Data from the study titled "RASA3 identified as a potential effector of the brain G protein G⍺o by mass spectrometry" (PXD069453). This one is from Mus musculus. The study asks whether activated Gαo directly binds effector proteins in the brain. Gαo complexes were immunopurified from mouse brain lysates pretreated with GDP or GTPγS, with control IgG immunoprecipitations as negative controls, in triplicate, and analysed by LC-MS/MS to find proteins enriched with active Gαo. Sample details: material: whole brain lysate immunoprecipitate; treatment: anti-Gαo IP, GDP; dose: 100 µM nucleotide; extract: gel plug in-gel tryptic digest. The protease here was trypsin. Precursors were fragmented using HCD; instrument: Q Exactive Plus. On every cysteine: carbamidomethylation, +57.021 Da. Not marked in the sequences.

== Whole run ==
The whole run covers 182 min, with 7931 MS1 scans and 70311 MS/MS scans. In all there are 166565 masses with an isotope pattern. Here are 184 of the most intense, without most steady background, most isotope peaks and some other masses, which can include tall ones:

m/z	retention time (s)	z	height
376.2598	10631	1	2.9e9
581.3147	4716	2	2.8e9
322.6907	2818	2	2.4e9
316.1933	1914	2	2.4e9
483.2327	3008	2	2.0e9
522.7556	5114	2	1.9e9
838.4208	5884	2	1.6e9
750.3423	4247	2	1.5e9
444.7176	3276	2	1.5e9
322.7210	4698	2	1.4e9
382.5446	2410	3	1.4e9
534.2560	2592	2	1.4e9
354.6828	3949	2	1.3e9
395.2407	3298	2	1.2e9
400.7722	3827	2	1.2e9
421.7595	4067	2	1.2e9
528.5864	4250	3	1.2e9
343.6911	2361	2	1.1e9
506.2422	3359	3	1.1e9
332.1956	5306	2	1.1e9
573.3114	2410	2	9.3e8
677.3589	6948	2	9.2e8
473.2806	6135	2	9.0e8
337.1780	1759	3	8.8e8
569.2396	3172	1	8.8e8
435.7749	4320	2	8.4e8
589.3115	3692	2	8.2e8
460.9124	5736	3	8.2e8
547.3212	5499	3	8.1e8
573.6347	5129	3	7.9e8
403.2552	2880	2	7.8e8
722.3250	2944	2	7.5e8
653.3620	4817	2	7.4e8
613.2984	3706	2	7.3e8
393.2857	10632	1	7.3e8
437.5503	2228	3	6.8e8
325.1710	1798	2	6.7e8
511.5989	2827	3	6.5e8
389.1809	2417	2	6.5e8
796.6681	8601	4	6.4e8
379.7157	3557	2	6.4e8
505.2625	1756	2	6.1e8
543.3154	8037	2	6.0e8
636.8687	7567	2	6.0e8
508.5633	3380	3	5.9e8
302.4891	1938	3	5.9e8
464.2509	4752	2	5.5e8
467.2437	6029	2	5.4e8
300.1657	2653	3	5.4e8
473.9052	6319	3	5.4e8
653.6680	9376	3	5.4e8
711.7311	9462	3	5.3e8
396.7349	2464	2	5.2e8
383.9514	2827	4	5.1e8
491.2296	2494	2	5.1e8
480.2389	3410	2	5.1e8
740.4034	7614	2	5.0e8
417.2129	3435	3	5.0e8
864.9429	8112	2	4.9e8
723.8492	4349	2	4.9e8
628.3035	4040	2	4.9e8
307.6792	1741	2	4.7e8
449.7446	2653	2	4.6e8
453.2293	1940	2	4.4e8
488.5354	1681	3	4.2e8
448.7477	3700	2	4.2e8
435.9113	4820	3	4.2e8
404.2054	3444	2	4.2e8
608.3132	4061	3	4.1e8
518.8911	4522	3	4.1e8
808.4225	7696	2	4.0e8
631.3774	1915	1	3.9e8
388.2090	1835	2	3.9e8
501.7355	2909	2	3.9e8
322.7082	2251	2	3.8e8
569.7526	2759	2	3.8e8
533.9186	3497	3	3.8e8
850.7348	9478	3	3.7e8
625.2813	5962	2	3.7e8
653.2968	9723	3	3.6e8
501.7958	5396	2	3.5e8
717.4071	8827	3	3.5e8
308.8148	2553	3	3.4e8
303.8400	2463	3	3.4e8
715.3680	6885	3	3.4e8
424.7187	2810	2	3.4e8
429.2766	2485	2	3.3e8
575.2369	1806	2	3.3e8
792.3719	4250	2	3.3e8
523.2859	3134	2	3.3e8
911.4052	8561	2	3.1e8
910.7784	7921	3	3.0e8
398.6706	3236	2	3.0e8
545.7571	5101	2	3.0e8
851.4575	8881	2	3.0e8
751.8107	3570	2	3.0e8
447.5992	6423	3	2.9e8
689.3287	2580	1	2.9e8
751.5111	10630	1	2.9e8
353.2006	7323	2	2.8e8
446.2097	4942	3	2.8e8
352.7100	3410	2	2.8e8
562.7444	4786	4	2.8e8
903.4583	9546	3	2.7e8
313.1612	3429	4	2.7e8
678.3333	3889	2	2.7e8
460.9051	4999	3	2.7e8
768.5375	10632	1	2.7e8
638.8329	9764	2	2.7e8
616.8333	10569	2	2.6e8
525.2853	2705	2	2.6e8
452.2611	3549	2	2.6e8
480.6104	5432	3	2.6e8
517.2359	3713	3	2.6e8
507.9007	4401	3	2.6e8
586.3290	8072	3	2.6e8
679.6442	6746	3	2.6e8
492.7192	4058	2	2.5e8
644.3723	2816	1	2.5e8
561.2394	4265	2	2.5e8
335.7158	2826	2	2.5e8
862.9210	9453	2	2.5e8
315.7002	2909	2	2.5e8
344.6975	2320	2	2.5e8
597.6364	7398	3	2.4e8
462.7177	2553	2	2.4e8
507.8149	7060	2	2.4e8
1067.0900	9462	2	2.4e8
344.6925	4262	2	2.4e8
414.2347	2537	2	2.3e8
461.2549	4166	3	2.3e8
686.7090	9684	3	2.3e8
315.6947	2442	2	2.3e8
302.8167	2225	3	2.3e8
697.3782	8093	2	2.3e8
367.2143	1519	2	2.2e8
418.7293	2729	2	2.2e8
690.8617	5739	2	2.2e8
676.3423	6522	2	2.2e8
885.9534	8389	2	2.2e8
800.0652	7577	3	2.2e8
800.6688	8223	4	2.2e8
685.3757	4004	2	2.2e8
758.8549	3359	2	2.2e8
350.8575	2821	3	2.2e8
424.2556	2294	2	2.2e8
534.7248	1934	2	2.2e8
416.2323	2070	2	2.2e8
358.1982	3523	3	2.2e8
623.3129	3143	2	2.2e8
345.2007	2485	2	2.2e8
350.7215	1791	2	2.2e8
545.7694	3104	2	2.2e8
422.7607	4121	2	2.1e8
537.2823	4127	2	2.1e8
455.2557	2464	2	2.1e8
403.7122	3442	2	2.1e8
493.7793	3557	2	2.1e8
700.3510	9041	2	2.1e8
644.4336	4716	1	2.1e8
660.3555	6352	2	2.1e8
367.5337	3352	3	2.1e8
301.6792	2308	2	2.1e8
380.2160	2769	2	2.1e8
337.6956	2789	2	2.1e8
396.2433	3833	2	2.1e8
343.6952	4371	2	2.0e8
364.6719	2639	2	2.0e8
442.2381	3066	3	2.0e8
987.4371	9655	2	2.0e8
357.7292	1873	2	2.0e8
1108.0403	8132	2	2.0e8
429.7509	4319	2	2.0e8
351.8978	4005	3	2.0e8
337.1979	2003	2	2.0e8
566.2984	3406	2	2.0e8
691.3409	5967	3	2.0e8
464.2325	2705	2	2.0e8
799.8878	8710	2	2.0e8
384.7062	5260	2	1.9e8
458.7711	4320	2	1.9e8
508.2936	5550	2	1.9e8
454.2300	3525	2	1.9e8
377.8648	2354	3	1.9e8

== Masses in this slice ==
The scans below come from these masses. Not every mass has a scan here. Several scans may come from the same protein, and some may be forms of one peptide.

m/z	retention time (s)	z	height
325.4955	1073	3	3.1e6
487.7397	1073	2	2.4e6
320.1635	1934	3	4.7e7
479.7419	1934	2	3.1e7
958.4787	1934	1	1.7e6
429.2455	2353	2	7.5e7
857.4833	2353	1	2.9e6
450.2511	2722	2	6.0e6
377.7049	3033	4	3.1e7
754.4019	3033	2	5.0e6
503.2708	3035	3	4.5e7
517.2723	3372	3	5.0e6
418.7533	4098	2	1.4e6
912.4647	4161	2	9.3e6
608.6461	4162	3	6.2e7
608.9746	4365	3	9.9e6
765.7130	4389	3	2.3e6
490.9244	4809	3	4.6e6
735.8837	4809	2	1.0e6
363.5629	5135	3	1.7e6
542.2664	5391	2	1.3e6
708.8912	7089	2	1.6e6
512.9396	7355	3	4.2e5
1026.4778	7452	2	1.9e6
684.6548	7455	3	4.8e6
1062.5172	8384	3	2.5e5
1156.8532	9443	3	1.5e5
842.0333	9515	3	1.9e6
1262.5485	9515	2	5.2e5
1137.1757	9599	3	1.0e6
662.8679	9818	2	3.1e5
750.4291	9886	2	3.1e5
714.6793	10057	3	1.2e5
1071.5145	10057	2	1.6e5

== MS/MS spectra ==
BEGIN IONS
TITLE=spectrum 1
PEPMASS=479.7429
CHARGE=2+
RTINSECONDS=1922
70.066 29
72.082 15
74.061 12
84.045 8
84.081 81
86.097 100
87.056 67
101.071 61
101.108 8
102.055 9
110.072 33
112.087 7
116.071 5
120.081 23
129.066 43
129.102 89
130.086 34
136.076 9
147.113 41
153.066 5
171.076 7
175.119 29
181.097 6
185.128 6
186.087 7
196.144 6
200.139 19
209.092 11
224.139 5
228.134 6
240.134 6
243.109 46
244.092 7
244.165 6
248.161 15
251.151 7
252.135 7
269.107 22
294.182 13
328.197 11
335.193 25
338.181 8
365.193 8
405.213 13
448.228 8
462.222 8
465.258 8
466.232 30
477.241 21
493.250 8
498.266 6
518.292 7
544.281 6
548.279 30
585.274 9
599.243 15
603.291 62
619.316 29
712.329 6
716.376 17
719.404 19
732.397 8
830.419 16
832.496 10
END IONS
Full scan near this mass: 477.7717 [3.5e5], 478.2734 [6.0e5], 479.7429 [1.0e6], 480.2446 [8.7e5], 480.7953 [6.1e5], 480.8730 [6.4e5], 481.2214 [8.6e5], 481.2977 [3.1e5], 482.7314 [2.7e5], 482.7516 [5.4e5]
Peptide: GANIHMSTK
Confidence: high
From: Ankyrin-2 (Ank2, Q8C8R3)
Fragment matches: 86.10 (imm. L/I), 129.10 (y_1-H2O), 84.08 (imm. K-NH3), 87.06 (imm. N), 603.29 (y_5), 101.07 (a_2), 243.11 (b_3), 129.07 (b_2), 147.11 (y_1), 130.09 (y_1-NH3), 110.07 (imm. H), 466.23 (y_4), 335.19 (y_3), 269.11 (int. HM), 200.14 (int. NI-CO), 716.38 (y_6), 830.42 (y_7), 248.16 (y_2), 74.06 (imm. T), 101.11 (imm. K), 465.26 (a_5), 365.19 (int. NIH), 493.25 (b_5), 338.18 (b_4-H2O), 251.15 (int. IH), 186.09 (int. AN), 228.13 (int. NI)

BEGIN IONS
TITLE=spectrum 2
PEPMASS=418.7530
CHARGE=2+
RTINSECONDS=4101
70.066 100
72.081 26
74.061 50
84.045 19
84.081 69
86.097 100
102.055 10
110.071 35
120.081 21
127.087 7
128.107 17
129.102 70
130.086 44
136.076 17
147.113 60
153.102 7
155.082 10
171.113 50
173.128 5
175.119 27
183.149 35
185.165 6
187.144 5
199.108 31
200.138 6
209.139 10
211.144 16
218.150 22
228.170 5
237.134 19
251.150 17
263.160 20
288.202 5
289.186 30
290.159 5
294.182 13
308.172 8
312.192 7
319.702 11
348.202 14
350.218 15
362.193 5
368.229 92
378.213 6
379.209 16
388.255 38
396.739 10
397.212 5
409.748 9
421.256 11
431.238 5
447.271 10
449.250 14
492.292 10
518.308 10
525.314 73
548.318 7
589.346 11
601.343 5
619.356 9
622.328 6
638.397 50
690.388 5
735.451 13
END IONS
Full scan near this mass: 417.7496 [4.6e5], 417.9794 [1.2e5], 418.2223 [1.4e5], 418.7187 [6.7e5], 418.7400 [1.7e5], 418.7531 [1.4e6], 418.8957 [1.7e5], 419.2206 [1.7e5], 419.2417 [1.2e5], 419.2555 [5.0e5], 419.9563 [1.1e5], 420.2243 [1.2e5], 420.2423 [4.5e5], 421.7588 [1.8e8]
Peptide: TPLHVAAK
Confidence: high
From: Ankyrin-2 (Ank2, Q8C8R3) (or a close relative)
Fragment matches: 86.10 (imm. L/I), 70.07 (imm. P), 368.23 (y_7^2+), 525.31 (y_5), 129.10 (y_1-H2O), 84.08 (imm. K-NH3), 147.11 (y_1), 171.11 (a_2), 74.06 (a_1), 638.40 (y_6), 130.09 (y_1-NH3), 388.26 (y_4), 183.15 (int. PL-CO), 110.07 (imm. H), 199.11 (b_2), 289.19 (y_3), 72.08 (imm. V), 218.15 (y_2), 263.16 (y_5^2+), 237.13 (int. HV), 251.15 (int. LH), 211.14 (int. PL), 379.21 (int. HVAA), 350.22 (int. LHV), 449.25 (b_4), 348.20 (int. PLH), 735.45 (y_7), 294.18 (b_3-H2O), 589.35 (int. PLHVAA), 319.70 (y_6^2+), 421.26 (a_4), 518.31 (int. PLHVA), 209.14 (int. HV-CO), 447.27 (int. PLHV), 409.75 (precursor-H2O^2+), 619.36 (b_6), 308.17 (int. HVA), 548.32 (b_5), 312.19 (b_3), 200.14 (y_2-H2O), 601.34 (b_6-H2O), 690.39 (b_7), 431.24 (b_4-H2O)

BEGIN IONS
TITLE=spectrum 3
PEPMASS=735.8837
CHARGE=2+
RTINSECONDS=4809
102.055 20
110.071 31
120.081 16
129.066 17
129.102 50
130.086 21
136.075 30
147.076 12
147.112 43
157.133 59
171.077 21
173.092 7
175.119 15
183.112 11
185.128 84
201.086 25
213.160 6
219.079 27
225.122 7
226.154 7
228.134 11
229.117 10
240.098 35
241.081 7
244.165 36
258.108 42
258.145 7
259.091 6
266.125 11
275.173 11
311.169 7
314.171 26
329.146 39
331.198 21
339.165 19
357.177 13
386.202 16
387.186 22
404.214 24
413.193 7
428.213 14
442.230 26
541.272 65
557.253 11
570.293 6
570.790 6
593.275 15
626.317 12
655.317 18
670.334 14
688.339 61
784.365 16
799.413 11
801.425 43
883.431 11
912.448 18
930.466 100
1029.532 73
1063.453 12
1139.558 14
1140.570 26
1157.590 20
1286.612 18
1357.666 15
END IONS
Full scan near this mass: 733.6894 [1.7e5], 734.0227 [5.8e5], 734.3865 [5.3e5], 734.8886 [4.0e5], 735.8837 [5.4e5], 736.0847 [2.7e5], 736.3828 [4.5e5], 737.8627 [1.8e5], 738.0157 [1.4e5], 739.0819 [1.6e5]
Peptide: IAEQVEIFHQEK
Confidence: high
From: Catenin alpha-2 (Ctnna2, Q61301)
Fragment matches: 930.47 (y_7), 185.13 (b_2), 1029.53 (y_8), 541.27 (y_4), 688.34 (y_5), 157.13 (a_2), 129.10 (y_1-H2O), 801.43 (y_6), 147.11 (y_1), 258.11 (int. EQ), 329.15 (int. AEQ), 240.10 (int. EQ-H2O), 110.07 (imm. H), 1140.57 (y_9-NH3), 442.23 (b_4), 314.17 (b_3), 201.09 (int. AE), 404.21 (y_3), 387.19 (y_3-NH3), 130.09 (y_1-NH3), 102.06 (imm. E), 1157.59 (y_9), 339.17 (int. EQV-H2O), 912.45 (y_7-H2O), 386.20 (y_3-H2O), 120.08 (imm. F), 1357.67 (y_11), 670.33 (b_6), 428.21 (int. AEQV), 357.18 (int. EQV), 266.13 (int. HQ), 228.13 (int. QV), 229.12 (int. VE), 413.19 (int. FHQ), 173.09 (int. AE-CO), 258.15 (y_2-H2O), 570.79 (y_9-NH3^2+), 570.29 (y_9-H2O^2+)

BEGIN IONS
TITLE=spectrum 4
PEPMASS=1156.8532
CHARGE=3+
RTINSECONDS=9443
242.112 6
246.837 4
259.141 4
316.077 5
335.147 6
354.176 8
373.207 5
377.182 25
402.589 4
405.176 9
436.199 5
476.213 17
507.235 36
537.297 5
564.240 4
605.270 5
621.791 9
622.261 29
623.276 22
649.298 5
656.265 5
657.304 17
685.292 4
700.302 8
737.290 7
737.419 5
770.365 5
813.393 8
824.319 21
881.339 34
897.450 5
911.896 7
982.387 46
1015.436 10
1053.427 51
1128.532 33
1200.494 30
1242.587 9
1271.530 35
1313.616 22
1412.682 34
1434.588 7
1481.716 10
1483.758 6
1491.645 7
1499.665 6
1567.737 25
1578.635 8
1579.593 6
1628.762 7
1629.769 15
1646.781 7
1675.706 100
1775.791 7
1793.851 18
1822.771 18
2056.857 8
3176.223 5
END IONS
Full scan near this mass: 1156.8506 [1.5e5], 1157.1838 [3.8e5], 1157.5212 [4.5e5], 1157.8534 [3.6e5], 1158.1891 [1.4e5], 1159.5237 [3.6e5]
Peptide: (ac)-QSFTGHISDINAVSFFPSGYAFATGSDDATCR
Confidence: medium
From: Guanine nucleotide-binding protein subunit beta-4 (Gnb4, P29387), if the peptide is right
Fragment matches: 1675.71 (y_16), 1053.43 (y_10), 982.39 (y_9), 507.24 (y_4), 1271.53 (y_12), 881.34 (y_8), 1412.68 (b_13), 1128.53 (b_10), 1200.49 (y_11), 622.26 (y_5), 377.18 (a_3), 1313.62 (b_12), 824.32 (y_7), 1793.85 (b_16), 1822.77 (y_17), 657.30 (b_12^2+), 476.21 (int. PSGYA), 1629.77 (b_15-NH3), 1015.44 (b_9), 1481.72 (b_14-H2O), 621.79 (b_11^2+), 1242.59 (b_11), 405.18 (b_3), 2056.86 (y_19), 813.39 (b_7), 700.30 (b_6), 1578.64 (y_15), 1434.59 (y_13), 1628.76 (b_15-H2O), 737.29 (y_6), 911.90 (y_17^2+), 1646.78 (b_15), 242.11 (int. PSG), 335.15 (y_2), 436.20 (y_3)

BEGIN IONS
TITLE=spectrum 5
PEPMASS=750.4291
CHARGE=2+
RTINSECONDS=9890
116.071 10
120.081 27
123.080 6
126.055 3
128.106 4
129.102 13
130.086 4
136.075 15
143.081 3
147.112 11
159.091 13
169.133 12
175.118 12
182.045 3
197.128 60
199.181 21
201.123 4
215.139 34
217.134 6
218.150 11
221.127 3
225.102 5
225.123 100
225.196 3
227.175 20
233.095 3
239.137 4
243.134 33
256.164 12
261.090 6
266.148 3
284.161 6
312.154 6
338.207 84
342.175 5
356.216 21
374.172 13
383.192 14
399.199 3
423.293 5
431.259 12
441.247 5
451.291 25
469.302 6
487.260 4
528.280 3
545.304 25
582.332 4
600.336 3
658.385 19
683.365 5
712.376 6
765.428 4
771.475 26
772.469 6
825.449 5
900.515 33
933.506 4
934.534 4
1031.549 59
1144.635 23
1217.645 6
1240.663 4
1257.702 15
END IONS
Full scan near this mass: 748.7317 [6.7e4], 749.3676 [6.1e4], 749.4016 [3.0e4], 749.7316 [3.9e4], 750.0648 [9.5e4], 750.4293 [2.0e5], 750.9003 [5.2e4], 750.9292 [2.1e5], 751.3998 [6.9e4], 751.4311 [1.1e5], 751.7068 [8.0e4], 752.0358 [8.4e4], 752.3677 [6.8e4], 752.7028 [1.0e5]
Peptide: (ac)-TVLIMELINNVAK
Confidence: medium
From: ATP synthase F(1) complex catalytic subunit beta, mitochondrial (Atp5f1b, P56480), if the peptide is right
Fragment matches: 225.12 (b_2-H2O), 338.21 (b_3-H2O), 1031.55 (y_9), 215.14 (a_2), 243.13 (b_2), 900.52 (y_8), 771.48 (y_7), 451.29 (b_4-H2O), 545.30 (y_5), 1144.64 (y_10), 199.18 (int. LI-CO), 356.22 (b_3), 227.18 (int. LI), 658.39 (y_6), 1257.70 (y_11), 374.17 (int. IME), 129.10 (y_1-H2O), 431.26 (y_4), 147.11 (y_1), 218.15 (y_2), 116.07 (a_1), 261.09 (int. ME), 469.30 (b_4), 441.25 (int. INNV), 342.18 (int. INN), 130.09 (y_1-NH3), 487.26 (int. LIME), 201.12 (y_2-NH3), 582.33 (b_5-H2O), 600.34 (b_5), 233.10 (int. ME-CO), 528.28 (y_5-NH3), 399.20 (int. NNVA)

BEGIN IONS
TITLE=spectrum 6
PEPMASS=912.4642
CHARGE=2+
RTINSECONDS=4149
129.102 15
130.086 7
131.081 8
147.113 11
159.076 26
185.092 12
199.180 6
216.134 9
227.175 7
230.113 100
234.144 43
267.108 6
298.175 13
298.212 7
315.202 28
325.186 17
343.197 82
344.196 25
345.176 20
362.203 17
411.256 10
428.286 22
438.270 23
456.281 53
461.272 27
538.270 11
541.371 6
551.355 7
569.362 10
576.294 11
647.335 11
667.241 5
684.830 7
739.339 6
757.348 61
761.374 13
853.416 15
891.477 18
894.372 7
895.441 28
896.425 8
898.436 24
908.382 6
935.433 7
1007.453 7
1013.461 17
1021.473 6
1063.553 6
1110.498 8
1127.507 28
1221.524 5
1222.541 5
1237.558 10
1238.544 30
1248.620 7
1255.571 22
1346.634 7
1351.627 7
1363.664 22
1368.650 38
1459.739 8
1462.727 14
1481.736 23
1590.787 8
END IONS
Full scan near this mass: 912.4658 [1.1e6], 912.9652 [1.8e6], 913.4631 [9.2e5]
Peptide: SAALLLQNDHNADVQSK
Confidence: high
From: Ankyrin-2 (Ank2, Q8C8R3)
Fragment matches: 230.11 (b_3), 343.20 (b_4), 456.28 (b_5), 234.14 (y_2), 1368.65 (y_12), 1238.54 (y_11-NH3), 1127.51 (y_10), 315.20 (a_4), 461.27 (y_4), 159.08 (b_2), 344.20 (y_3-H2O), 898.44 (y_8), 438.27 (b_5-H2O), 1481.74 (y_13), 1255.57 (y_11), 1363.66 (b_13), 428.29 (a_5), 345.18 (y_3-NH3), 325.19 (b_4-H2O), 1013.46 (y_9), 362.20 (y_3), 129.10 (y_1-H2O), 1462.73 (b_14), 761.37 (y_7), 576.29 (y_5), 147.11 (y_1), 647.34 (y_6), 569.36 (b_6), 1237.56 (y_11-H2O), 216.13 (y_2-H2O), 1590.79 (b_15), 131.08 (a_2), 298.21 (int. ALL), 1351.63 (y_12-NH3), 551.36 (b_6-H2O), 1248.62 (b_12), 1346.63 (b_13-NH3), 130.09 (y_1-NH3), 684.83 (y_12^2+), 227.18 (int. LL), 199.18 (int. LL-CO), 541.37 (a_6), 1063.55 (b_10)

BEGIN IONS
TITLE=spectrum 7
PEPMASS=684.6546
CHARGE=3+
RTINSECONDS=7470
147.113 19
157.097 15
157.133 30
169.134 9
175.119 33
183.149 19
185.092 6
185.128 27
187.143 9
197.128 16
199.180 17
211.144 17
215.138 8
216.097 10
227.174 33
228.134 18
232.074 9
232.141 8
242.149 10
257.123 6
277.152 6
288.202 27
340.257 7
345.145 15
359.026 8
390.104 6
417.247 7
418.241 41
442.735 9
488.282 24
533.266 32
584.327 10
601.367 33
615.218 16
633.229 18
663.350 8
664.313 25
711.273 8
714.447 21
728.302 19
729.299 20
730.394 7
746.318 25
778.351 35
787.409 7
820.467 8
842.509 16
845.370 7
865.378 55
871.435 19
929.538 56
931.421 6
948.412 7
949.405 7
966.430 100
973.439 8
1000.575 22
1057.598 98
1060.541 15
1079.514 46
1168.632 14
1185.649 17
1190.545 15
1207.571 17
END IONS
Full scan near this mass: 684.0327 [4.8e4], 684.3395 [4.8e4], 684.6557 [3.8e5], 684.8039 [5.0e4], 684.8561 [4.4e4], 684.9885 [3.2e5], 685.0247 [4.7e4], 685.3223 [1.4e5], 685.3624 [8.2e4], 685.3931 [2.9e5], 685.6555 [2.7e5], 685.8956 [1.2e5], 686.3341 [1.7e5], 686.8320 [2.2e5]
Peptide: ACNDATLVQITSNMDSVGR
Confidence: high
From: Guanine nucleotide-binding protein subunit beta-4 (Gnb4, P29387)
Fragment matches: 966.43 (y_9), 865.38 (y_8), 1079.51 (y_10), 418.24 (y_4), 778.35 (y_7), 175.12 (y_1), 533.27 (y_5), 664.31 (y_6), 746.32 (b_7), 728.30 (b_7-H2O), 228.13 (int. VQ), 633.23 (b_6), 1207.57 (y_11), 197.13 (int. TL-H2O), 615.22 (b_6-H2O), 157.10 (int. VG), 1190.55 (y_11-NH3), 242.15 (int. QI), 187.14 (int. TL-CO), 232.07 (b_2), 973.44 (b_9), 215.14 (int. TL), 232.14 (y_2), 949.41 (y_9-NH3), 948.41 (y_9-H2O), 787.41 (y_15-H2O^2+), 390.10 (int. CND)

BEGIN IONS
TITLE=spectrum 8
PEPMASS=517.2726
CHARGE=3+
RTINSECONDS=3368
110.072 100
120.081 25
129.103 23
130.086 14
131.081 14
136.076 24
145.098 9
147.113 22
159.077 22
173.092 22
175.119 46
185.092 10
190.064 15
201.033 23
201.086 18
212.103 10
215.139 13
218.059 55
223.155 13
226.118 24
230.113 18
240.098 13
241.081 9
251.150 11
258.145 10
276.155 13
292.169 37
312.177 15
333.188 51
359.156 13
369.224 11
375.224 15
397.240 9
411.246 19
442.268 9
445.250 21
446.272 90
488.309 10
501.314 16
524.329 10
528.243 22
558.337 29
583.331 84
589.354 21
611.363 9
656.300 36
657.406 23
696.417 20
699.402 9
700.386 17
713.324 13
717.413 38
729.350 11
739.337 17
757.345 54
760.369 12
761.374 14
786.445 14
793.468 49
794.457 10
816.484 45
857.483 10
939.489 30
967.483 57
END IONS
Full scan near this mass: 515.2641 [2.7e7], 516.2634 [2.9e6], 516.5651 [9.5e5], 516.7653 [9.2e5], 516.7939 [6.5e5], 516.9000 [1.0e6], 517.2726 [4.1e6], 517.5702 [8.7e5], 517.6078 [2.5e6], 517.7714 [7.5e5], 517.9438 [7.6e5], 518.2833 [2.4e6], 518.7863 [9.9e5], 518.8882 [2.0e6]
Peptide: (ac)-AREEQTPLHIASR
Confidence: low
From: Ankyrin-2 (Ank2, Q8C8R3), if the peptide is right
Fragment matches: 110.07 (imm. H), 446.27 (y_4), 583.33 (y_5), 967.48 (b_8), 757.35 (b_6), 333.19 (y_3), 793.47 (y_7), 175.12 (y_1), 292.17 (y_5^2+), 656.30 (b_5), 939.49 (a_8), 159.08 (int. AS), 528.24 (b_4), 696.42 (y_6), 230.11 (int. QT), 739.34 (b_6-H2O), 131.08 (int. AS-CO), 359.16 (int. EQT), 223.16 (int. LH-CO), 251.15 (int. LH), 729.35 (a_6), 212.10 (int. QT-H2O), 397.24 (y_7^2+)

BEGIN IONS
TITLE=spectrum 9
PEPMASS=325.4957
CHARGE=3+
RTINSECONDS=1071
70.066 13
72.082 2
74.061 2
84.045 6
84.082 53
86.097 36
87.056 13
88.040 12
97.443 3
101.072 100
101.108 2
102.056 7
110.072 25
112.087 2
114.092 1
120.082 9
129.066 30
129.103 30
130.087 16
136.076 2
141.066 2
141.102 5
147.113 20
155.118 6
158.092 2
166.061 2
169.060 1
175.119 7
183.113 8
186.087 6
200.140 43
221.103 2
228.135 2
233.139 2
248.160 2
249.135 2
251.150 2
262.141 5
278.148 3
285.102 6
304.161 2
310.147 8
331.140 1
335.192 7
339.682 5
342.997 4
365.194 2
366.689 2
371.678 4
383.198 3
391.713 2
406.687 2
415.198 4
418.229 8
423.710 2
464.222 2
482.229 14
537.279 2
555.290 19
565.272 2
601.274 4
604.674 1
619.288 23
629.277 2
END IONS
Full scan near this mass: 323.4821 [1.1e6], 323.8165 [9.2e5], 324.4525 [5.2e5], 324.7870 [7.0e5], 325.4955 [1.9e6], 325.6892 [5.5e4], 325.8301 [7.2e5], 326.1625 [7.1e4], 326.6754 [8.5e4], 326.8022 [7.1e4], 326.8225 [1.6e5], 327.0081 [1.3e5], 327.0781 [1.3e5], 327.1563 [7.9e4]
Relative to scan 1, the neutral mass is about 15.99 Da heavier. The peaks in common include that scan's b_2, y_1, y_2 and y_3. Moved by the same mass: scan 1's y_4 to 482.23, y_5 to 619.29.
Peptide: GANIHM(ox)STK
Confidence: high
From: Ankyrin-2 (Ank2, Q8C8R3)
Fragment matches: 101.07 (a_2), 84.08 (imm. K-NH3), 200.14 (int. NI-CO), 86.10 (imm. L/I), 129.10 (y_1-H2O), 129.07 (b_2), 110.07 (imm. H), 619.29 (y_5), 147.11 (y_1), 555.29 (y_5-CH4SO), 130.09 (y_1-NH3), 482.23 (y_4), 87.06 (imm. N), 310.15 (y_5^2+), 418.23 (y_4-CH4SO), 335.19 (y_3), 285.10 (int. HM(ox)), 186.09 (int. AN), 415.20 (y_7-NH3^2+), 601.27 (y_5-H2O), 278.15 (y_5-CH4SO^2+), 365.19 (int. NIH), 248.16 (y_2), 74.06 (y_1^2+), 228.14 (int. NI), 304.16 (precursor-CH4SO^3+), 366.69 (y_6^2+), 423.71 (y_7^2+), 391.71 (y_7-CH4SO^2+), 101.11 (imm. K), 464.22 (y_4-H2O), 251.15 (int. IH), 158.09 (int. AN-CO)

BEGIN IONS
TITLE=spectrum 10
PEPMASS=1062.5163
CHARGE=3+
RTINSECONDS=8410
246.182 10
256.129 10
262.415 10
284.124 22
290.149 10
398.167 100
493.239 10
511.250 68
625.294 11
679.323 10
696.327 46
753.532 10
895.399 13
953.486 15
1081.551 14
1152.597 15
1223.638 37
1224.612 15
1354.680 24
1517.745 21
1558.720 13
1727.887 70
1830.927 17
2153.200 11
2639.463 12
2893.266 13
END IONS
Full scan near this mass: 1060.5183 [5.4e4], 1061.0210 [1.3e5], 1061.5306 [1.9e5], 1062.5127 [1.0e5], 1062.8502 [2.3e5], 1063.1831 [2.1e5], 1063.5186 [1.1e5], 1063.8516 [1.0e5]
Peptide: (+26)-EGANINAQSQNGFTPLYMAAQENHIDVVK
Confidence: low
From: Ankyrin-2 (Ank2, Q8C8R3), if the peptide is right
Fragment matches: 398.17 (b_4), 1727.89 (y_15), 511.25 (b_5), 696.33 (b_7), 1223.64 (y_11), 1354.68 (y_12), 284.12 (b_3), 1517.75 (y_13), 1152.60 (y_10), 1081.55 (y_9), 625.29 (b_6), 246.18 (y_2), 493.24 (b_5-H2O), 256.13 (a_3)

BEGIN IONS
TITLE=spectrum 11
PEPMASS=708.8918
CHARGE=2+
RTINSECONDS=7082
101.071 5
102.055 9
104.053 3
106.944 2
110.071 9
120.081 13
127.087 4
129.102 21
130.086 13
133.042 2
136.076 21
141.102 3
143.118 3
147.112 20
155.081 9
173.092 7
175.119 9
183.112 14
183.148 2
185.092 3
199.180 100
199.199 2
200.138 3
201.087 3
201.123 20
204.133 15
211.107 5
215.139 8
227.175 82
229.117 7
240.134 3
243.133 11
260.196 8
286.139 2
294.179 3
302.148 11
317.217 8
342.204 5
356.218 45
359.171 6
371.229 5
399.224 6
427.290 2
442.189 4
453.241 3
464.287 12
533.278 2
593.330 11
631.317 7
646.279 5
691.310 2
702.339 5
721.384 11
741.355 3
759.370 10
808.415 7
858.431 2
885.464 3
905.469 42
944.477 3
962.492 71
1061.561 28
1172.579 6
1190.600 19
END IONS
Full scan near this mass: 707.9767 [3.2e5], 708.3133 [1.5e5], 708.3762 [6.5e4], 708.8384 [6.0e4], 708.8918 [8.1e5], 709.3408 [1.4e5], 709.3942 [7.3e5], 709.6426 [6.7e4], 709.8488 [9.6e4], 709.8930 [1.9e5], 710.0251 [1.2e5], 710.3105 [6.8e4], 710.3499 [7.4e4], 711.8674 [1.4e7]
Peptide: LIEVGPSGAQ(deam)FLGK
Confidence: high
From: a variant or close relative of Ankyrin-2 (Ank2, Q8C8R3)
Fragment matches: 199.18 (a_2), 227.18 (b_2), 962.49 (y_10), 356.22 (b_3), 905.47 (y_9), 1061.56 (y_11), 129.10 (y_1-H2O), 147.11 (y_1), 201.12 (int. EV-CO), 1190.60 (y_12), 204.13 (y_2), 120.08 (imm. F), 130.09 (y_1-NH3), 464.29 (y_4), 243.13 (int. IE), 721.38 (y_7), 593.33 (y_5), 155.08 (int. GP), 102.06 (imm. E), 215.14 (int. IE-CO), 317.22 (y_3), 173.09 (int. AQ(deam)-CO), 229.12 (int. EV), 808.42 (y_8), 1172.58 (y_12-H2O), 399.22 (int. IEVG), 211.11 (int. EV-H2O), 342.20 (int. IEV), 442.19 (int. PSGAQ(deam)), 127.09 (int. GP-CO), 185.09 (int. PS), 944.48 (y_10-H2O), 453.24 (y_9^2+), 201.09 (int. AQ(deam)), 286.14 (int. EVG)

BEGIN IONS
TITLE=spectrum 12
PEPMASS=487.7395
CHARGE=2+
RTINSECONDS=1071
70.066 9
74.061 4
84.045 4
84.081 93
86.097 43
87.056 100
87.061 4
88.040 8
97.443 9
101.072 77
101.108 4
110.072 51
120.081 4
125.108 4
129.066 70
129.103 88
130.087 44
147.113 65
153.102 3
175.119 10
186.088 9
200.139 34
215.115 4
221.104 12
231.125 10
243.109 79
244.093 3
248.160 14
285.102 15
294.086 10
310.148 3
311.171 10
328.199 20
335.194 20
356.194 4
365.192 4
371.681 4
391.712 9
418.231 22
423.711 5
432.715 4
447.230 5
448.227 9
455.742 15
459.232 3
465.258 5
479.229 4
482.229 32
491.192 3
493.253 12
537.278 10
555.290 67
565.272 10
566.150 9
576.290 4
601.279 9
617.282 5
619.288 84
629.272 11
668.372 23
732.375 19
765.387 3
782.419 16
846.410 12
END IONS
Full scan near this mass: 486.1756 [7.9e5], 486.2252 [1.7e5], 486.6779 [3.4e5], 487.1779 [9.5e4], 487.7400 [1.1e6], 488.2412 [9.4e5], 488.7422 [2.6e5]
Same neutral mass as scan 9, in a different charge state and at about the same time. Shared peaks include that scan's b_2, y_1, y_2, y_3, y_4, y_5, y_5^2+ and y_7^2+.
Peptide: GANIHM(ox)STK
Confidence: high
From: Ankyrin-2 (Ank2, Q8C8R3)
Fragment matches: 87.06 (imm. N), 84.08 (imm. K-NH3), 129.10 (y_1-H2O), 619.29 (y_5), 243.11 (b_3), 101.07 (a_2), 129.07 (b_2), 555.29 (y_5-CH4SO), 147.11 (y_1), 110.07 (imm. H), 130.09 (y_1-NH3), 86.10 (imm. L/I), 482.23 (y_4), 668.37 (y_6-CH4SO), 418.23 (y_4-CH4SO), 328.20 (a_4), 335.19 (y_3), 732.38 (y_6), 782.42 (y_7-CH4SO), 285.10 (int. HM(ox)), 455.74 (precursor-CH4SO^2+), 248.16 (y_2), 846.41 (y_7), 493.25 (b_5), 186.09 (int. AN), 391.71 (y_7-CH4SO^2+), 601.28 (y_5-H2O), 465.26 (a_5), 423.71 (y_7^2+), 576.29 (b_6-CH4SO), 215.12 (a_3), 101.11 (imm. K), 356.19 (b_4), 365.19 (int. NIH), 74.06 (imm. T), 479.23 (precursor-NH3^2+), 310.15 (y_5^2+), 459.23 (y_8^2+)

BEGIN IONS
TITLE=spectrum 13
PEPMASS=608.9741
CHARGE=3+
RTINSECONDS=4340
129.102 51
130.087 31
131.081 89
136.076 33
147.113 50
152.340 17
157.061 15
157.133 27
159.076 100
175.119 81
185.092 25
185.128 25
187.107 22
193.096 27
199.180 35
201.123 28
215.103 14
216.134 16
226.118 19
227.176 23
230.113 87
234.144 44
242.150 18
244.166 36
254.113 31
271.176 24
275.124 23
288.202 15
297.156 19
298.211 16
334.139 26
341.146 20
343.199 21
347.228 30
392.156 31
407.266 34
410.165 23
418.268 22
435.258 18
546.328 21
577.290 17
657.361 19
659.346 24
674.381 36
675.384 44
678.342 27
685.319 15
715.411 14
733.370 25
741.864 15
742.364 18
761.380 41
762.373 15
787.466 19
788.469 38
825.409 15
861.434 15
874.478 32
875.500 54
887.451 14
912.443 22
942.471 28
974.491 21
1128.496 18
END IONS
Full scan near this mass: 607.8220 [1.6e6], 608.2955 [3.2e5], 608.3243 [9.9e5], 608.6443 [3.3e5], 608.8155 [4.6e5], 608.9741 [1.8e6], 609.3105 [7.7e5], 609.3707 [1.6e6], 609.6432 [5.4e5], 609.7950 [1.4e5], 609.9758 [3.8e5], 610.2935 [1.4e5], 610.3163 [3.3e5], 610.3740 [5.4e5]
Against scan 6, this peptide measures about 0.99 Da heavier. Shared peaks include that scan's b_2, b_3, b_4, y_1, y_2 and y_7. Shifted by that mass, divided by the ion's charge: that scan's y_10 to 1128.50, y_12^2+ to 685.32.
Peptide: SAALLLQN(deam)DHNADVQSK
Confidence: low
Other candidates: SAALLLQNDHNADVQ(deam)SK (low)
From: Ankyrin-2 (Ank2, Q8C8R3)
Fragment matches under the best match: 159.08 (b_2), 131.08 (a_2), 230.11 (b_3), 129.10 (y_1-H2O), 147.11 (y_1), 234.14 (y_2), 761.38 (y_7), 130.09 (y_1-NH3), 343.20 (b_4), 1128.50 (y_10), 742.36 (y_13^2+ isotope), 298.21 (int. ALL), 216.13 (y_2-H2O), 825.41 (y_15-NH3^2+), 741.86 (y_13^2+), 685.32 (y_12^2+)

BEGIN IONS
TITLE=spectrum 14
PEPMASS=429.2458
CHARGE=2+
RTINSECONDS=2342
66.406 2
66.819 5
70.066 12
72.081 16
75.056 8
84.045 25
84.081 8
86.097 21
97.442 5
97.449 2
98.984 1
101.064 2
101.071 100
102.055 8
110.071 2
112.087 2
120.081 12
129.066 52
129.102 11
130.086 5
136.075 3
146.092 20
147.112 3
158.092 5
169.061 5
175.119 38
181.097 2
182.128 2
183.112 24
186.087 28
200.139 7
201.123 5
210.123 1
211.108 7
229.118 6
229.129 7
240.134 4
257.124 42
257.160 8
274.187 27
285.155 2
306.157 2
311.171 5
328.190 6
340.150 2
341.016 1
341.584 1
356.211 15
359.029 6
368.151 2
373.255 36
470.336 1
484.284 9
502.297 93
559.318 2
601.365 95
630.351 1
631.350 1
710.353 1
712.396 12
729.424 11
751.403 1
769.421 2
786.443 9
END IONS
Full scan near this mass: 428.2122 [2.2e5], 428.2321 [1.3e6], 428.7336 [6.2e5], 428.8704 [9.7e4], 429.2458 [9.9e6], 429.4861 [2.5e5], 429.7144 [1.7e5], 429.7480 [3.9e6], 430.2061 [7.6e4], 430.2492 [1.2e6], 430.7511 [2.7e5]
Peptide: AGQVEVVR
Confidence: high
From: Ankyrin-2 (Ank2, Q8C8R3)
Fragment matches: 101.07 (a_2), 601.37 (y_5), 502.30 (y_4), 129.07 (b_2), 257.12 (b_3), 175.12 (y_1), 373.26 (y_3), 186.09 (int. GQ), 274.19 (y_2), 84.05 (imm. E-H2O), 72.08 (imm. V), 356.21 (y_6-H2O^2+), 712.40 (y_6-NH3), 729.42 (y_6), 484.28 (y_4-H2O), 786.44 (y_7), 257.16 (y_2-NH3), 102.06 (imm. E), 211.11 (int. VE-H2O), 229.13 (a_3), 229.12 (int. VE), 201.12 (int. VE-CO), 158.09 (y_1-NH3), 285.16 (int. GQV), 112.09 (imm. R-NH3), 769.42 (y_7-NH3)

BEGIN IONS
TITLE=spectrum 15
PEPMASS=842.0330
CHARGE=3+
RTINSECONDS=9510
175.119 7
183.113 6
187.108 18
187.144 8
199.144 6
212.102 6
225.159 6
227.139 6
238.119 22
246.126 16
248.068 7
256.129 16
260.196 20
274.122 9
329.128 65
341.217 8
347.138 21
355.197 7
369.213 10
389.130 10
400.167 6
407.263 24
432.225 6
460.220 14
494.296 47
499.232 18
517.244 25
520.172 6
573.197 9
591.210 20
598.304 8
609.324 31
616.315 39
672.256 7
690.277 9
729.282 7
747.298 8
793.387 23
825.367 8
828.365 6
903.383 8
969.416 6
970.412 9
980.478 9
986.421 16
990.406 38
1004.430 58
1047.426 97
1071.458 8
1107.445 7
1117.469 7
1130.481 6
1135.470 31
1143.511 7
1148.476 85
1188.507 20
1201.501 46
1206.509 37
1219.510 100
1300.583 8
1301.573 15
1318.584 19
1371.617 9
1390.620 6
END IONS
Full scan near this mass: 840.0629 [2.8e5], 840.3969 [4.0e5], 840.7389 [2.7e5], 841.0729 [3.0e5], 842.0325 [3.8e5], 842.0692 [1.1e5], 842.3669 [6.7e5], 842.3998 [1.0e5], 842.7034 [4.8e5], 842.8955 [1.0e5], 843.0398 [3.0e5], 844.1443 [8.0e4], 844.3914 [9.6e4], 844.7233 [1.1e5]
Peptide: VSCLGVTDDGMAVATGSWDS(ph)FLR
Confidence: fairly high
From: Guanine nucleotide-binding protein subunit beta-4 (Gnb4, P29387)
Fragment matches: 1219.51 (y_10), 1047.43 (y_8), 1148.48 (y_9), 329.13 (b_3-H2O), 1004.43 (b_10), 1201.50 (y_10-H2O), 616.32 (b_6), 990.41 (y_7), 1206.51 (b_12), 1135.47 (b_11), 517.24 (b_5), 347.14 (b_3), 1188.51 (b_12-H2O), 1318.58 (y_11), 499.23 (b_5-H2O), 187.11 (b_2), 246.13 (int. CL-CO), 986.42 (b_10-H2O), 1301.57 (y_11-NH3), 460.22 (b_4), 389.13 (int. TDDG), 1371.62 (y_12-H2O), 274.12 (int. CL), 903.38 (y_6), 598.30 (b_6-H2O), 1300.58 (y_11-H2O), 248.07 (int. SC), 1117.47 (b_11-H2O), 175.12 (y_1), 432.23 (a_4), 1130.48 (y_9-H2O)

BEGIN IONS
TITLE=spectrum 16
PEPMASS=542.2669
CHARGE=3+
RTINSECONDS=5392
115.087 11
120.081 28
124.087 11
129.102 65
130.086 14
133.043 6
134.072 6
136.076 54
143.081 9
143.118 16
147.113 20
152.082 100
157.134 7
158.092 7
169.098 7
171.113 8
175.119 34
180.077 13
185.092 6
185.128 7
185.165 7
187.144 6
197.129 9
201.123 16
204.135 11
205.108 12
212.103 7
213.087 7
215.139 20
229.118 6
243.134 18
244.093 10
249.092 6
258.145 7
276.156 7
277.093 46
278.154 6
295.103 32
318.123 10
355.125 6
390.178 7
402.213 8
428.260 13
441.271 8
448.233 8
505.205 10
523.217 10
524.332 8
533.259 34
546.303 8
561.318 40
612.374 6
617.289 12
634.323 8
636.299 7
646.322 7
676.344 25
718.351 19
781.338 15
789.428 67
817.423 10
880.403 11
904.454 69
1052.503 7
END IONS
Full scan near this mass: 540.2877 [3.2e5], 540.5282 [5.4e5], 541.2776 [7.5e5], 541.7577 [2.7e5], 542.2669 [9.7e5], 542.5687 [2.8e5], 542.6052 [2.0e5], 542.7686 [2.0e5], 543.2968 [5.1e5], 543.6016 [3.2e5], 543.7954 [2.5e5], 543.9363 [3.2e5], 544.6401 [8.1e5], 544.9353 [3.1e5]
Peptide: unknown

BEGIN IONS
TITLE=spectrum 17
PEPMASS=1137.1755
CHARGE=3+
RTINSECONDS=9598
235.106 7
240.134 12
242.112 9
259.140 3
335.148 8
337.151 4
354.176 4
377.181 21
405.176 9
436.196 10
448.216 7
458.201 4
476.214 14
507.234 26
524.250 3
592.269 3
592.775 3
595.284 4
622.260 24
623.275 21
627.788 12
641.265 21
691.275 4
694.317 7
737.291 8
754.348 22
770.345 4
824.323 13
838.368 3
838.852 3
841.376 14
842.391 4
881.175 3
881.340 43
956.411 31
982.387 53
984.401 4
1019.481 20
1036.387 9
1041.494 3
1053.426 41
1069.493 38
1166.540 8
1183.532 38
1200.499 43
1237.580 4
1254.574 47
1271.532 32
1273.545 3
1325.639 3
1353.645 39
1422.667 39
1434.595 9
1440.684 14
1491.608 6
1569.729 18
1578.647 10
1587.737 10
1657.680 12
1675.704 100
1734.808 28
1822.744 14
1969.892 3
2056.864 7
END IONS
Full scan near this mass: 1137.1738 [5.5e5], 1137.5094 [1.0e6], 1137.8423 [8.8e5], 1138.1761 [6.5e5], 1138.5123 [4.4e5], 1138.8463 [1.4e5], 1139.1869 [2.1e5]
Peptide: (pyro)-QSFTGHISDINAVSFFPSGYAFATGSDDATCR
Confidence: high
From: Guanine nucleotide-binding protein subunit beta-4 (Gnb4, P29387)
Fragment matches: 1675.70 (y_16), 982.39 (y_9), 1254.57 (b_12), 881.34 (y_8), 1200.50 (y_11), 1053.43 (y_10), 1353.65 (b_13), 1422.67 (b_14-H2O), 1183.53 (b_11), 1069.49 (b_10), 1271.53 (y_12), 956.41 (b_9), 1734.81 (b_16), 507.23 (y_4), 622.26 (y_5), 754.35 (b_7), 641.27 (b_6), 377.18 (int. FATG), 1569.73 (b_15-H2O), 841.38 (b_8), 476.21 (int. PSGYA), 1822.74 (y_17), 1440.68 (b_14), 824.32 (y_7), 1657.68 (y_16-H2O), 627.79 (b_12^2+), 1578.65 (y_15), 436.20 (y_3), 1587.74 (b_15), 242.11 (int. PSG), 405.18 (int. PSGY), 1434.60 (y_13), 1036.39 (y_10-NH3), 737.29 (y_6), 335.15 (y_2), 2056.86 (y_19), 235.11 (int. SF), 1491.61 (y_14), 592.78 (b_11^2+ isotope), 1041.49 (a_10), 592.27 (b_11^2+), 1325.64 (a_13)

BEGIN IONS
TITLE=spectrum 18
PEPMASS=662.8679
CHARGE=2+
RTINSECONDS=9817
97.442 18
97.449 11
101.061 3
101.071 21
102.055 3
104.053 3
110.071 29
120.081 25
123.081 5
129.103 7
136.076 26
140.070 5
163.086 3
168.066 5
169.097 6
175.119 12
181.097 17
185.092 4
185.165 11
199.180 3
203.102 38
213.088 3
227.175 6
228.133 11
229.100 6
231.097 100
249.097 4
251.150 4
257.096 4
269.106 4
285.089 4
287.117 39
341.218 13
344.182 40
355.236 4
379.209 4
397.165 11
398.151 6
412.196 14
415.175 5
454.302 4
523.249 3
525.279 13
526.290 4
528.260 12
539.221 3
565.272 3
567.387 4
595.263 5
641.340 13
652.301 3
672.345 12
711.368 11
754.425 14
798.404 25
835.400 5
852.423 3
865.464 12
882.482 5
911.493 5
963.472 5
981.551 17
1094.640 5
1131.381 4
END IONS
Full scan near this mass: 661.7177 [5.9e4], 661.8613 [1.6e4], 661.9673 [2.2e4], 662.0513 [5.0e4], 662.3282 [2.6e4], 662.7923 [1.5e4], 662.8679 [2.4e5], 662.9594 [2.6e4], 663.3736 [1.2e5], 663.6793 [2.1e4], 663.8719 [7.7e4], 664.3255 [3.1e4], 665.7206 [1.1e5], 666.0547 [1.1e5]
Peptide: TEIVQLLLQHM
Confidence: high
From: Ankyrin-2 (Ank2, Q8C8R3)
Fragment matches: 231.10 (b_2), 344.18 (b_3), 287.12 (y_2), 203.10 (a_2), 110.07 (imm. H), 101.07 (imm. Q), 981.55 (y_8), 754.43 (y_6), 341.22 (int. IVQ), 641.34 (y_5), 528.26 (y_4), 865.46 (y_7-NH3), 397.17 (y_3-H2O), 228.13 (int. VQ), 227.18 (int. LL), 398.15 (y_3-NH3), 415.18 (y_3), 882.48 (y_7), 1094.64 (y_9), 379.21 (int. LQH), 454.30 (int. IVQL), 269.11 (y_2-H2O), 102.06 (imm. E), 104.05 (imm. M), 199.18 (int. LL-CO), 213.09 (b_2-H2O)

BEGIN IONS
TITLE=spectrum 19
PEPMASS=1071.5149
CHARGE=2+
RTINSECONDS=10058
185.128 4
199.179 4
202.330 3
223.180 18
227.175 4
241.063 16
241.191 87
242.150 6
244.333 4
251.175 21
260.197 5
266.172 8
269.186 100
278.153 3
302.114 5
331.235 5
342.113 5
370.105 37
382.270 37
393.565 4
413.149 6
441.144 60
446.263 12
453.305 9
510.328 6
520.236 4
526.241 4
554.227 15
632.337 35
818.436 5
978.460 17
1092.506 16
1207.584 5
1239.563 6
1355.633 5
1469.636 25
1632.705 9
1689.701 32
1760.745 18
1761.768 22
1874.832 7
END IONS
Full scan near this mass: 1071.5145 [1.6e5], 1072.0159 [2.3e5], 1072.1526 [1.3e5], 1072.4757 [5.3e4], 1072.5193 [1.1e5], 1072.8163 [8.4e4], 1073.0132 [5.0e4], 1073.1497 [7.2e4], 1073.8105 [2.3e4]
Peptide: (ac)-LLLAGYDDFNCSVWDALK
Confidence: fairly high
From: Guanine nucleotide-binding protein subunit beta-4 (Gnb4, P29387)
Fragment matches: 269.19 (b_2), 241.19 (a_2), 382.27 (b_3), 632.34 (y_5), 1689.70 (y_14), 1469.64 (y_12), 251.18 (b_2-H2O), 1760.75 (y_15), 978.46 (y_8), 1092.51 (y_9), 446.26 (y_4), 1632.71 (y_13), 453.31 (b_4), 510.33 (b_5), 1239.56 (y_10), 242.15 (int. LAG), 302.11 (int. WD), 818.44 (y_7), 331.24 (y_3), 260.20 (y_2), 227.18 (int. LL), 185.13 (int. LA), 199.18 (int. LL-CO)

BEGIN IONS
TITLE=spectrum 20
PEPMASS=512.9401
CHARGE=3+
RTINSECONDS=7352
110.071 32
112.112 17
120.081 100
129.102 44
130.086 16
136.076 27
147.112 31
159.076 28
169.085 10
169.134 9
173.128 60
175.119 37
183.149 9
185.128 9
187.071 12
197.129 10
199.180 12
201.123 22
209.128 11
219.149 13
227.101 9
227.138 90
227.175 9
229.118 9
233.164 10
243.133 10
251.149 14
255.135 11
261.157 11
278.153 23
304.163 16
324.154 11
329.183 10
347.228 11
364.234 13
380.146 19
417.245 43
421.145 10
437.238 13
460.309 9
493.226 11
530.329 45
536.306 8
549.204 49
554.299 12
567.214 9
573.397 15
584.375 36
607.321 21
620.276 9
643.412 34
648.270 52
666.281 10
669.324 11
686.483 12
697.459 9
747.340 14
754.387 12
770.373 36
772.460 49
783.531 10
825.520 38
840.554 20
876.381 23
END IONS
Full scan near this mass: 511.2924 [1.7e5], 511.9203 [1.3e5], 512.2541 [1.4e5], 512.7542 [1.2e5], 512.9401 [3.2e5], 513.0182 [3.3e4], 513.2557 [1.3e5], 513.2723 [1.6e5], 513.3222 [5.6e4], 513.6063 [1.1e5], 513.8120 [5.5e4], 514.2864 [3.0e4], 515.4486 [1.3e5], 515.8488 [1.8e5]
Peptide: (ac)-SGHDQVVELLLER
Confidence: fairly high
From: Ankyrin-2 (Ank2, Q8C8R3)
Fragment matches: 648.27 (b_6-H2O), 549.20 (b_5-H2O), 772.46 (y_6), 530.33 (y_4), 417.25 (y_3), 175.12 (y_1), 643.41 (y_5), 110.07 (imm. H), 159.08 (a_2), 876.38 (b_8-H2O), 304.16 (y_2), 747.34 (b_7-H2O), 187.07 (b_2), 209.13 (y_3^2+), 421.15 (b_4-H2O), 666.28 (b_6), 567.21 (b_5)

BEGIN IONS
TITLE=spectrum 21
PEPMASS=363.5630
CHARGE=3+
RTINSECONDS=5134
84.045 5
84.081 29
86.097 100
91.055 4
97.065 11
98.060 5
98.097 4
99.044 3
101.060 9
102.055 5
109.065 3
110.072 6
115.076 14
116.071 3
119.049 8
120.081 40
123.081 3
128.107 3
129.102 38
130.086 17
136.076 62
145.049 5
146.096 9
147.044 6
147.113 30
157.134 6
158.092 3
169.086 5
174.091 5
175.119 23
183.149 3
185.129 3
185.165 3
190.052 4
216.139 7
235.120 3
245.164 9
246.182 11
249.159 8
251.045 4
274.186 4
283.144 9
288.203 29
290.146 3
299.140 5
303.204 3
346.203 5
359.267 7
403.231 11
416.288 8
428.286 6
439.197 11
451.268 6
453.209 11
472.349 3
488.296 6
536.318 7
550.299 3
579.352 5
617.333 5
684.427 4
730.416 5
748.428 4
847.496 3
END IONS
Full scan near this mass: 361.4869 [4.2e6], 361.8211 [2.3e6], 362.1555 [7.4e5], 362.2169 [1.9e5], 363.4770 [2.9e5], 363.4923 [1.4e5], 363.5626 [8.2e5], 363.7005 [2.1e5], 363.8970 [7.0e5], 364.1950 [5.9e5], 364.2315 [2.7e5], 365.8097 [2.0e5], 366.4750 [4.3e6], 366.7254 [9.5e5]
Peptide: IKVM(ox)ELLVK
Confidence: high
From: Ankyrin-2 (Ank2, Q8C8R3)
Fragment matches: 86.10 (imm. L/I), 129.10 (y_1-H2O), 147.11 (y_1), 84.08 (imm. K-NH3), 130.09 (y_1-NH3), 246.18 (y_2), 359.27 (y_3), 84.05 (imm. E-H2O), 617.33 (b_5), 730.42 (b_6), 102.06 (imm. E), 684.43 (y_6-CH4SO), 748.43 (y_6), 472.35 (y_4), 847.50 (y_7)

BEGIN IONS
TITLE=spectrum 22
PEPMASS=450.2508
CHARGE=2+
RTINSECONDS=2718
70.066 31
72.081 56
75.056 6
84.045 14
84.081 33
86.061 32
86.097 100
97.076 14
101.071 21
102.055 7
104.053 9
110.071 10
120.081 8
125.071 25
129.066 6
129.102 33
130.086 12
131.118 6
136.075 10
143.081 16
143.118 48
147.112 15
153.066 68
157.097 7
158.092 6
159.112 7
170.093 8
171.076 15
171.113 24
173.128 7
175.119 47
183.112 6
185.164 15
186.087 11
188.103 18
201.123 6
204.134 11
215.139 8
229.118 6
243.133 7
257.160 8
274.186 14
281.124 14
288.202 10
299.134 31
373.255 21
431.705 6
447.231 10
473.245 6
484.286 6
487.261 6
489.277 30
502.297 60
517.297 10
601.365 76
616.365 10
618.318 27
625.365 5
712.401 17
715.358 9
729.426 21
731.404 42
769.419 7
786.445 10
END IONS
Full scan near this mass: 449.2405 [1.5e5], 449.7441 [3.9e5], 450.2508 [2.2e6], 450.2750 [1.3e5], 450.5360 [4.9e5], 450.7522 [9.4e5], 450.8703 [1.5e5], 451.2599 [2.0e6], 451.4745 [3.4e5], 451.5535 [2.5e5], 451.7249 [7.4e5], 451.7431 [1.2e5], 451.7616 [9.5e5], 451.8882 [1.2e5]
Relative to scan 14, the neutral mass is about 42.01 Da heavier. Recurring here: that scan's y_1, y_2, y_3, y_4, y_5, y_6 and y_7. Moved by the same mass: scan 14's b_2 to 171.08, b_3 to 299.13.
Peptide: (ac)-AGQVEVVR
Confidence: fairly high
From: Ankyrin-2 (Ank2, Q8C8R3)
Fragment matches: 601.37 (y_5), 153.07 (b_2-H2O), 502.30 (y_4), 72.08 (imm. V), 175.12 (y_1), 86.06 (a_1), 299.13 (b_3), 729.43 (y_6), 101.07 (imm. Q), 373.26 (y_3), 712.40 (y_6-NH3), 143.08 (a_2), 171.08 (b_2), 281.12 (b_3-H2O), 84.05 (imm. E-H2O), 274.19 (y_2), 186.09 (int. GQ), 786.45 (y_7), 257.16 (y_2-NH3), 769.42 (y_7-NH3), 102.06 (imm. E), 201.12 (int. VE-CO), 158.09 (y_1-NH3), 484.29 (y_4-H2O), 229.12 (int. VE)

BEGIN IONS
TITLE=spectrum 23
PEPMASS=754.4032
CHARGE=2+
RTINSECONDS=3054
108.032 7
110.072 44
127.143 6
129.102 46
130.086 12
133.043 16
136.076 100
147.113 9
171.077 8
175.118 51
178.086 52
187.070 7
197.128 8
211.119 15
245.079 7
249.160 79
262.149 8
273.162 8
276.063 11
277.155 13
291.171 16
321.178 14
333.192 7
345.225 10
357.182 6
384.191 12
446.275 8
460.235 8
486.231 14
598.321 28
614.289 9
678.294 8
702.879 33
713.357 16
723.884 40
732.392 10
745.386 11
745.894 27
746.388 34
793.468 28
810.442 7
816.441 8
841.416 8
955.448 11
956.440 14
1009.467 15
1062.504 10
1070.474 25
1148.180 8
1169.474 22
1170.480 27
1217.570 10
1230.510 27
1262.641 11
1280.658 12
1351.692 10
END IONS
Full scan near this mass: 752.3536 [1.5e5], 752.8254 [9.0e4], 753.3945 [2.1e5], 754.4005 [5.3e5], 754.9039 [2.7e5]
Peptide: AREEQTPLHIASR
Confidence: high
From: Ankyrin-2 (Ank2, Q8C8R3)
Fragment matches: 175.12 (y_1), 110.07 (imm. H), 793.47 (y_7), 745.89 (precursor-NH3^2+), 211.12 (b_2-NH3), 486.23 (b_4), 1280.66 (y_11), 745.39 (precursor-H2O^2+), 1262.64 (y_11-H2O), 614.29 (b_5), 262.15 (y_2), 446.28 (y_4), 333.19 (y_3), 357.18 (b_3)

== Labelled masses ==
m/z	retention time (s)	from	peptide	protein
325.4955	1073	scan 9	GANIHM(ox)STK	Ank2
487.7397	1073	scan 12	GANIHM(ox)STK	Ank2
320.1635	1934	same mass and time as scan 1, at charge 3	GANIHMSTK	Ank2
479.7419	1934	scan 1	GANIHMSTK	Ank2
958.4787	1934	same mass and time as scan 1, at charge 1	GANIHMSTK	Ank2
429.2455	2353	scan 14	AGQVEVVR	Ank2
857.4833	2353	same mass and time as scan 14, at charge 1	AGQVEVVR	Ank2
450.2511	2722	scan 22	(ac)-AGQVEVVR	Ank2
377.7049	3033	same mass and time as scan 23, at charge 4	AREEQTPLHIASR	Ank2
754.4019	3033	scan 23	AREEQTPLHIASR	Ank2
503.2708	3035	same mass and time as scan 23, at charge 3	AREEQTPLHIASR	Ank2
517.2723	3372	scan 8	(ac)-AREEQTPLHIASR (only a guess)	Ank2, if the peptide is right
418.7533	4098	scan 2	TPLHVAAK	Ank2 (or a close relative)
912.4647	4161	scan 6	SAALLLQNDHNADVQSK	Ank2
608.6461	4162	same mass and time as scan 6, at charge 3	SAALLLQNDHNADVQSK	Ank2
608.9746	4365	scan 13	SAALLLQN(deam)DHNADVQSK (site uncertain)	Ank2
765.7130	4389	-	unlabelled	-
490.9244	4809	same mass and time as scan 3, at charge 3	IAEQVEIFHQEK	Ctnna2
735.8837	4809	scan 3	IAEQVEIFHQEK	Ctnna2
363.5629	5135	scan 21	IKVM(ox)ELLVK	Ank2
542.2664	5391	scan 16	unlabelled	-
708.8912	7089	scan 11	LIEVGPSGAQ(deam)FLGK	a variant or close relative of Ank2
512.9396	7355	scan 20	(ac)-SGHDQVVELLLER	Ank2
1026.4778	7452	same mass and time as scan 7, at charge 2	ACNDATLVQITSNMDSVGR	Gnb4
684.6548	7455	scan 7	ACNDATLVQITSNMDSVGR	Gnb4
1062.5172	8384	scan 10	(+26)-EGANINAQSQNGFTPLYMAAQENHIDVVK (only a guess)	Ank2, if the peptide is right
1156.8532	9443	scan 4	(ac)-QSFTGHISDINAVSFFPSGYAFATGSDDATCR (uncertain)	Gnb4, if the peptide is right
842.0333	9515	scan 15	VSCLGVTDDGMAVATGSWDS(ph)FLR	Gnb4
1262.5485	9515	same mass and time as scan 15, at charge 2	VSCLGVTDDGMAVATGSWDS(ph)FLR	Gnb4
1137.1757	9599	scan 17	(pyro)-QSFTGHISDINAVSFFPSGYAFATGSDDATCR	Gnb4
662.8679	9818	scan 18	TEIVQLLLQHM	Ank2
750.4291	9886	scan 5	(ac)-TVLIMELINNVAK (uncertain)	Atp5f1b, if the peptide is right
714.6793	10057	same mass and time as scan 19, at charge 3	(ac)-LLLAGYDDFNCSVWDALK	Gnb4
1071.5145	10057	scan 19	(ac)-LLLAGYDDFNCSVWDALK	Gnb4

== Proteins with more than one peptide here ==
- Scans 1, 2, 6, 9, 11, 12, 13, 14, 18, 20, 21, 22 and 23: 9 peptides of Ankyrin-2 (Ank2, Q8C8R3) or of its close relatives. Scans 8 and 10 may belong here too.
- Scans 7, 15, 17 and 19: 4 peptides of Guanine nucleotide-binding protein subunit beta-4 (Gnb4, P29387). These scans cover residues 24-42, 220-251, 284-301 and 315-337 of its 340 residues. Scan 4 may belong here too.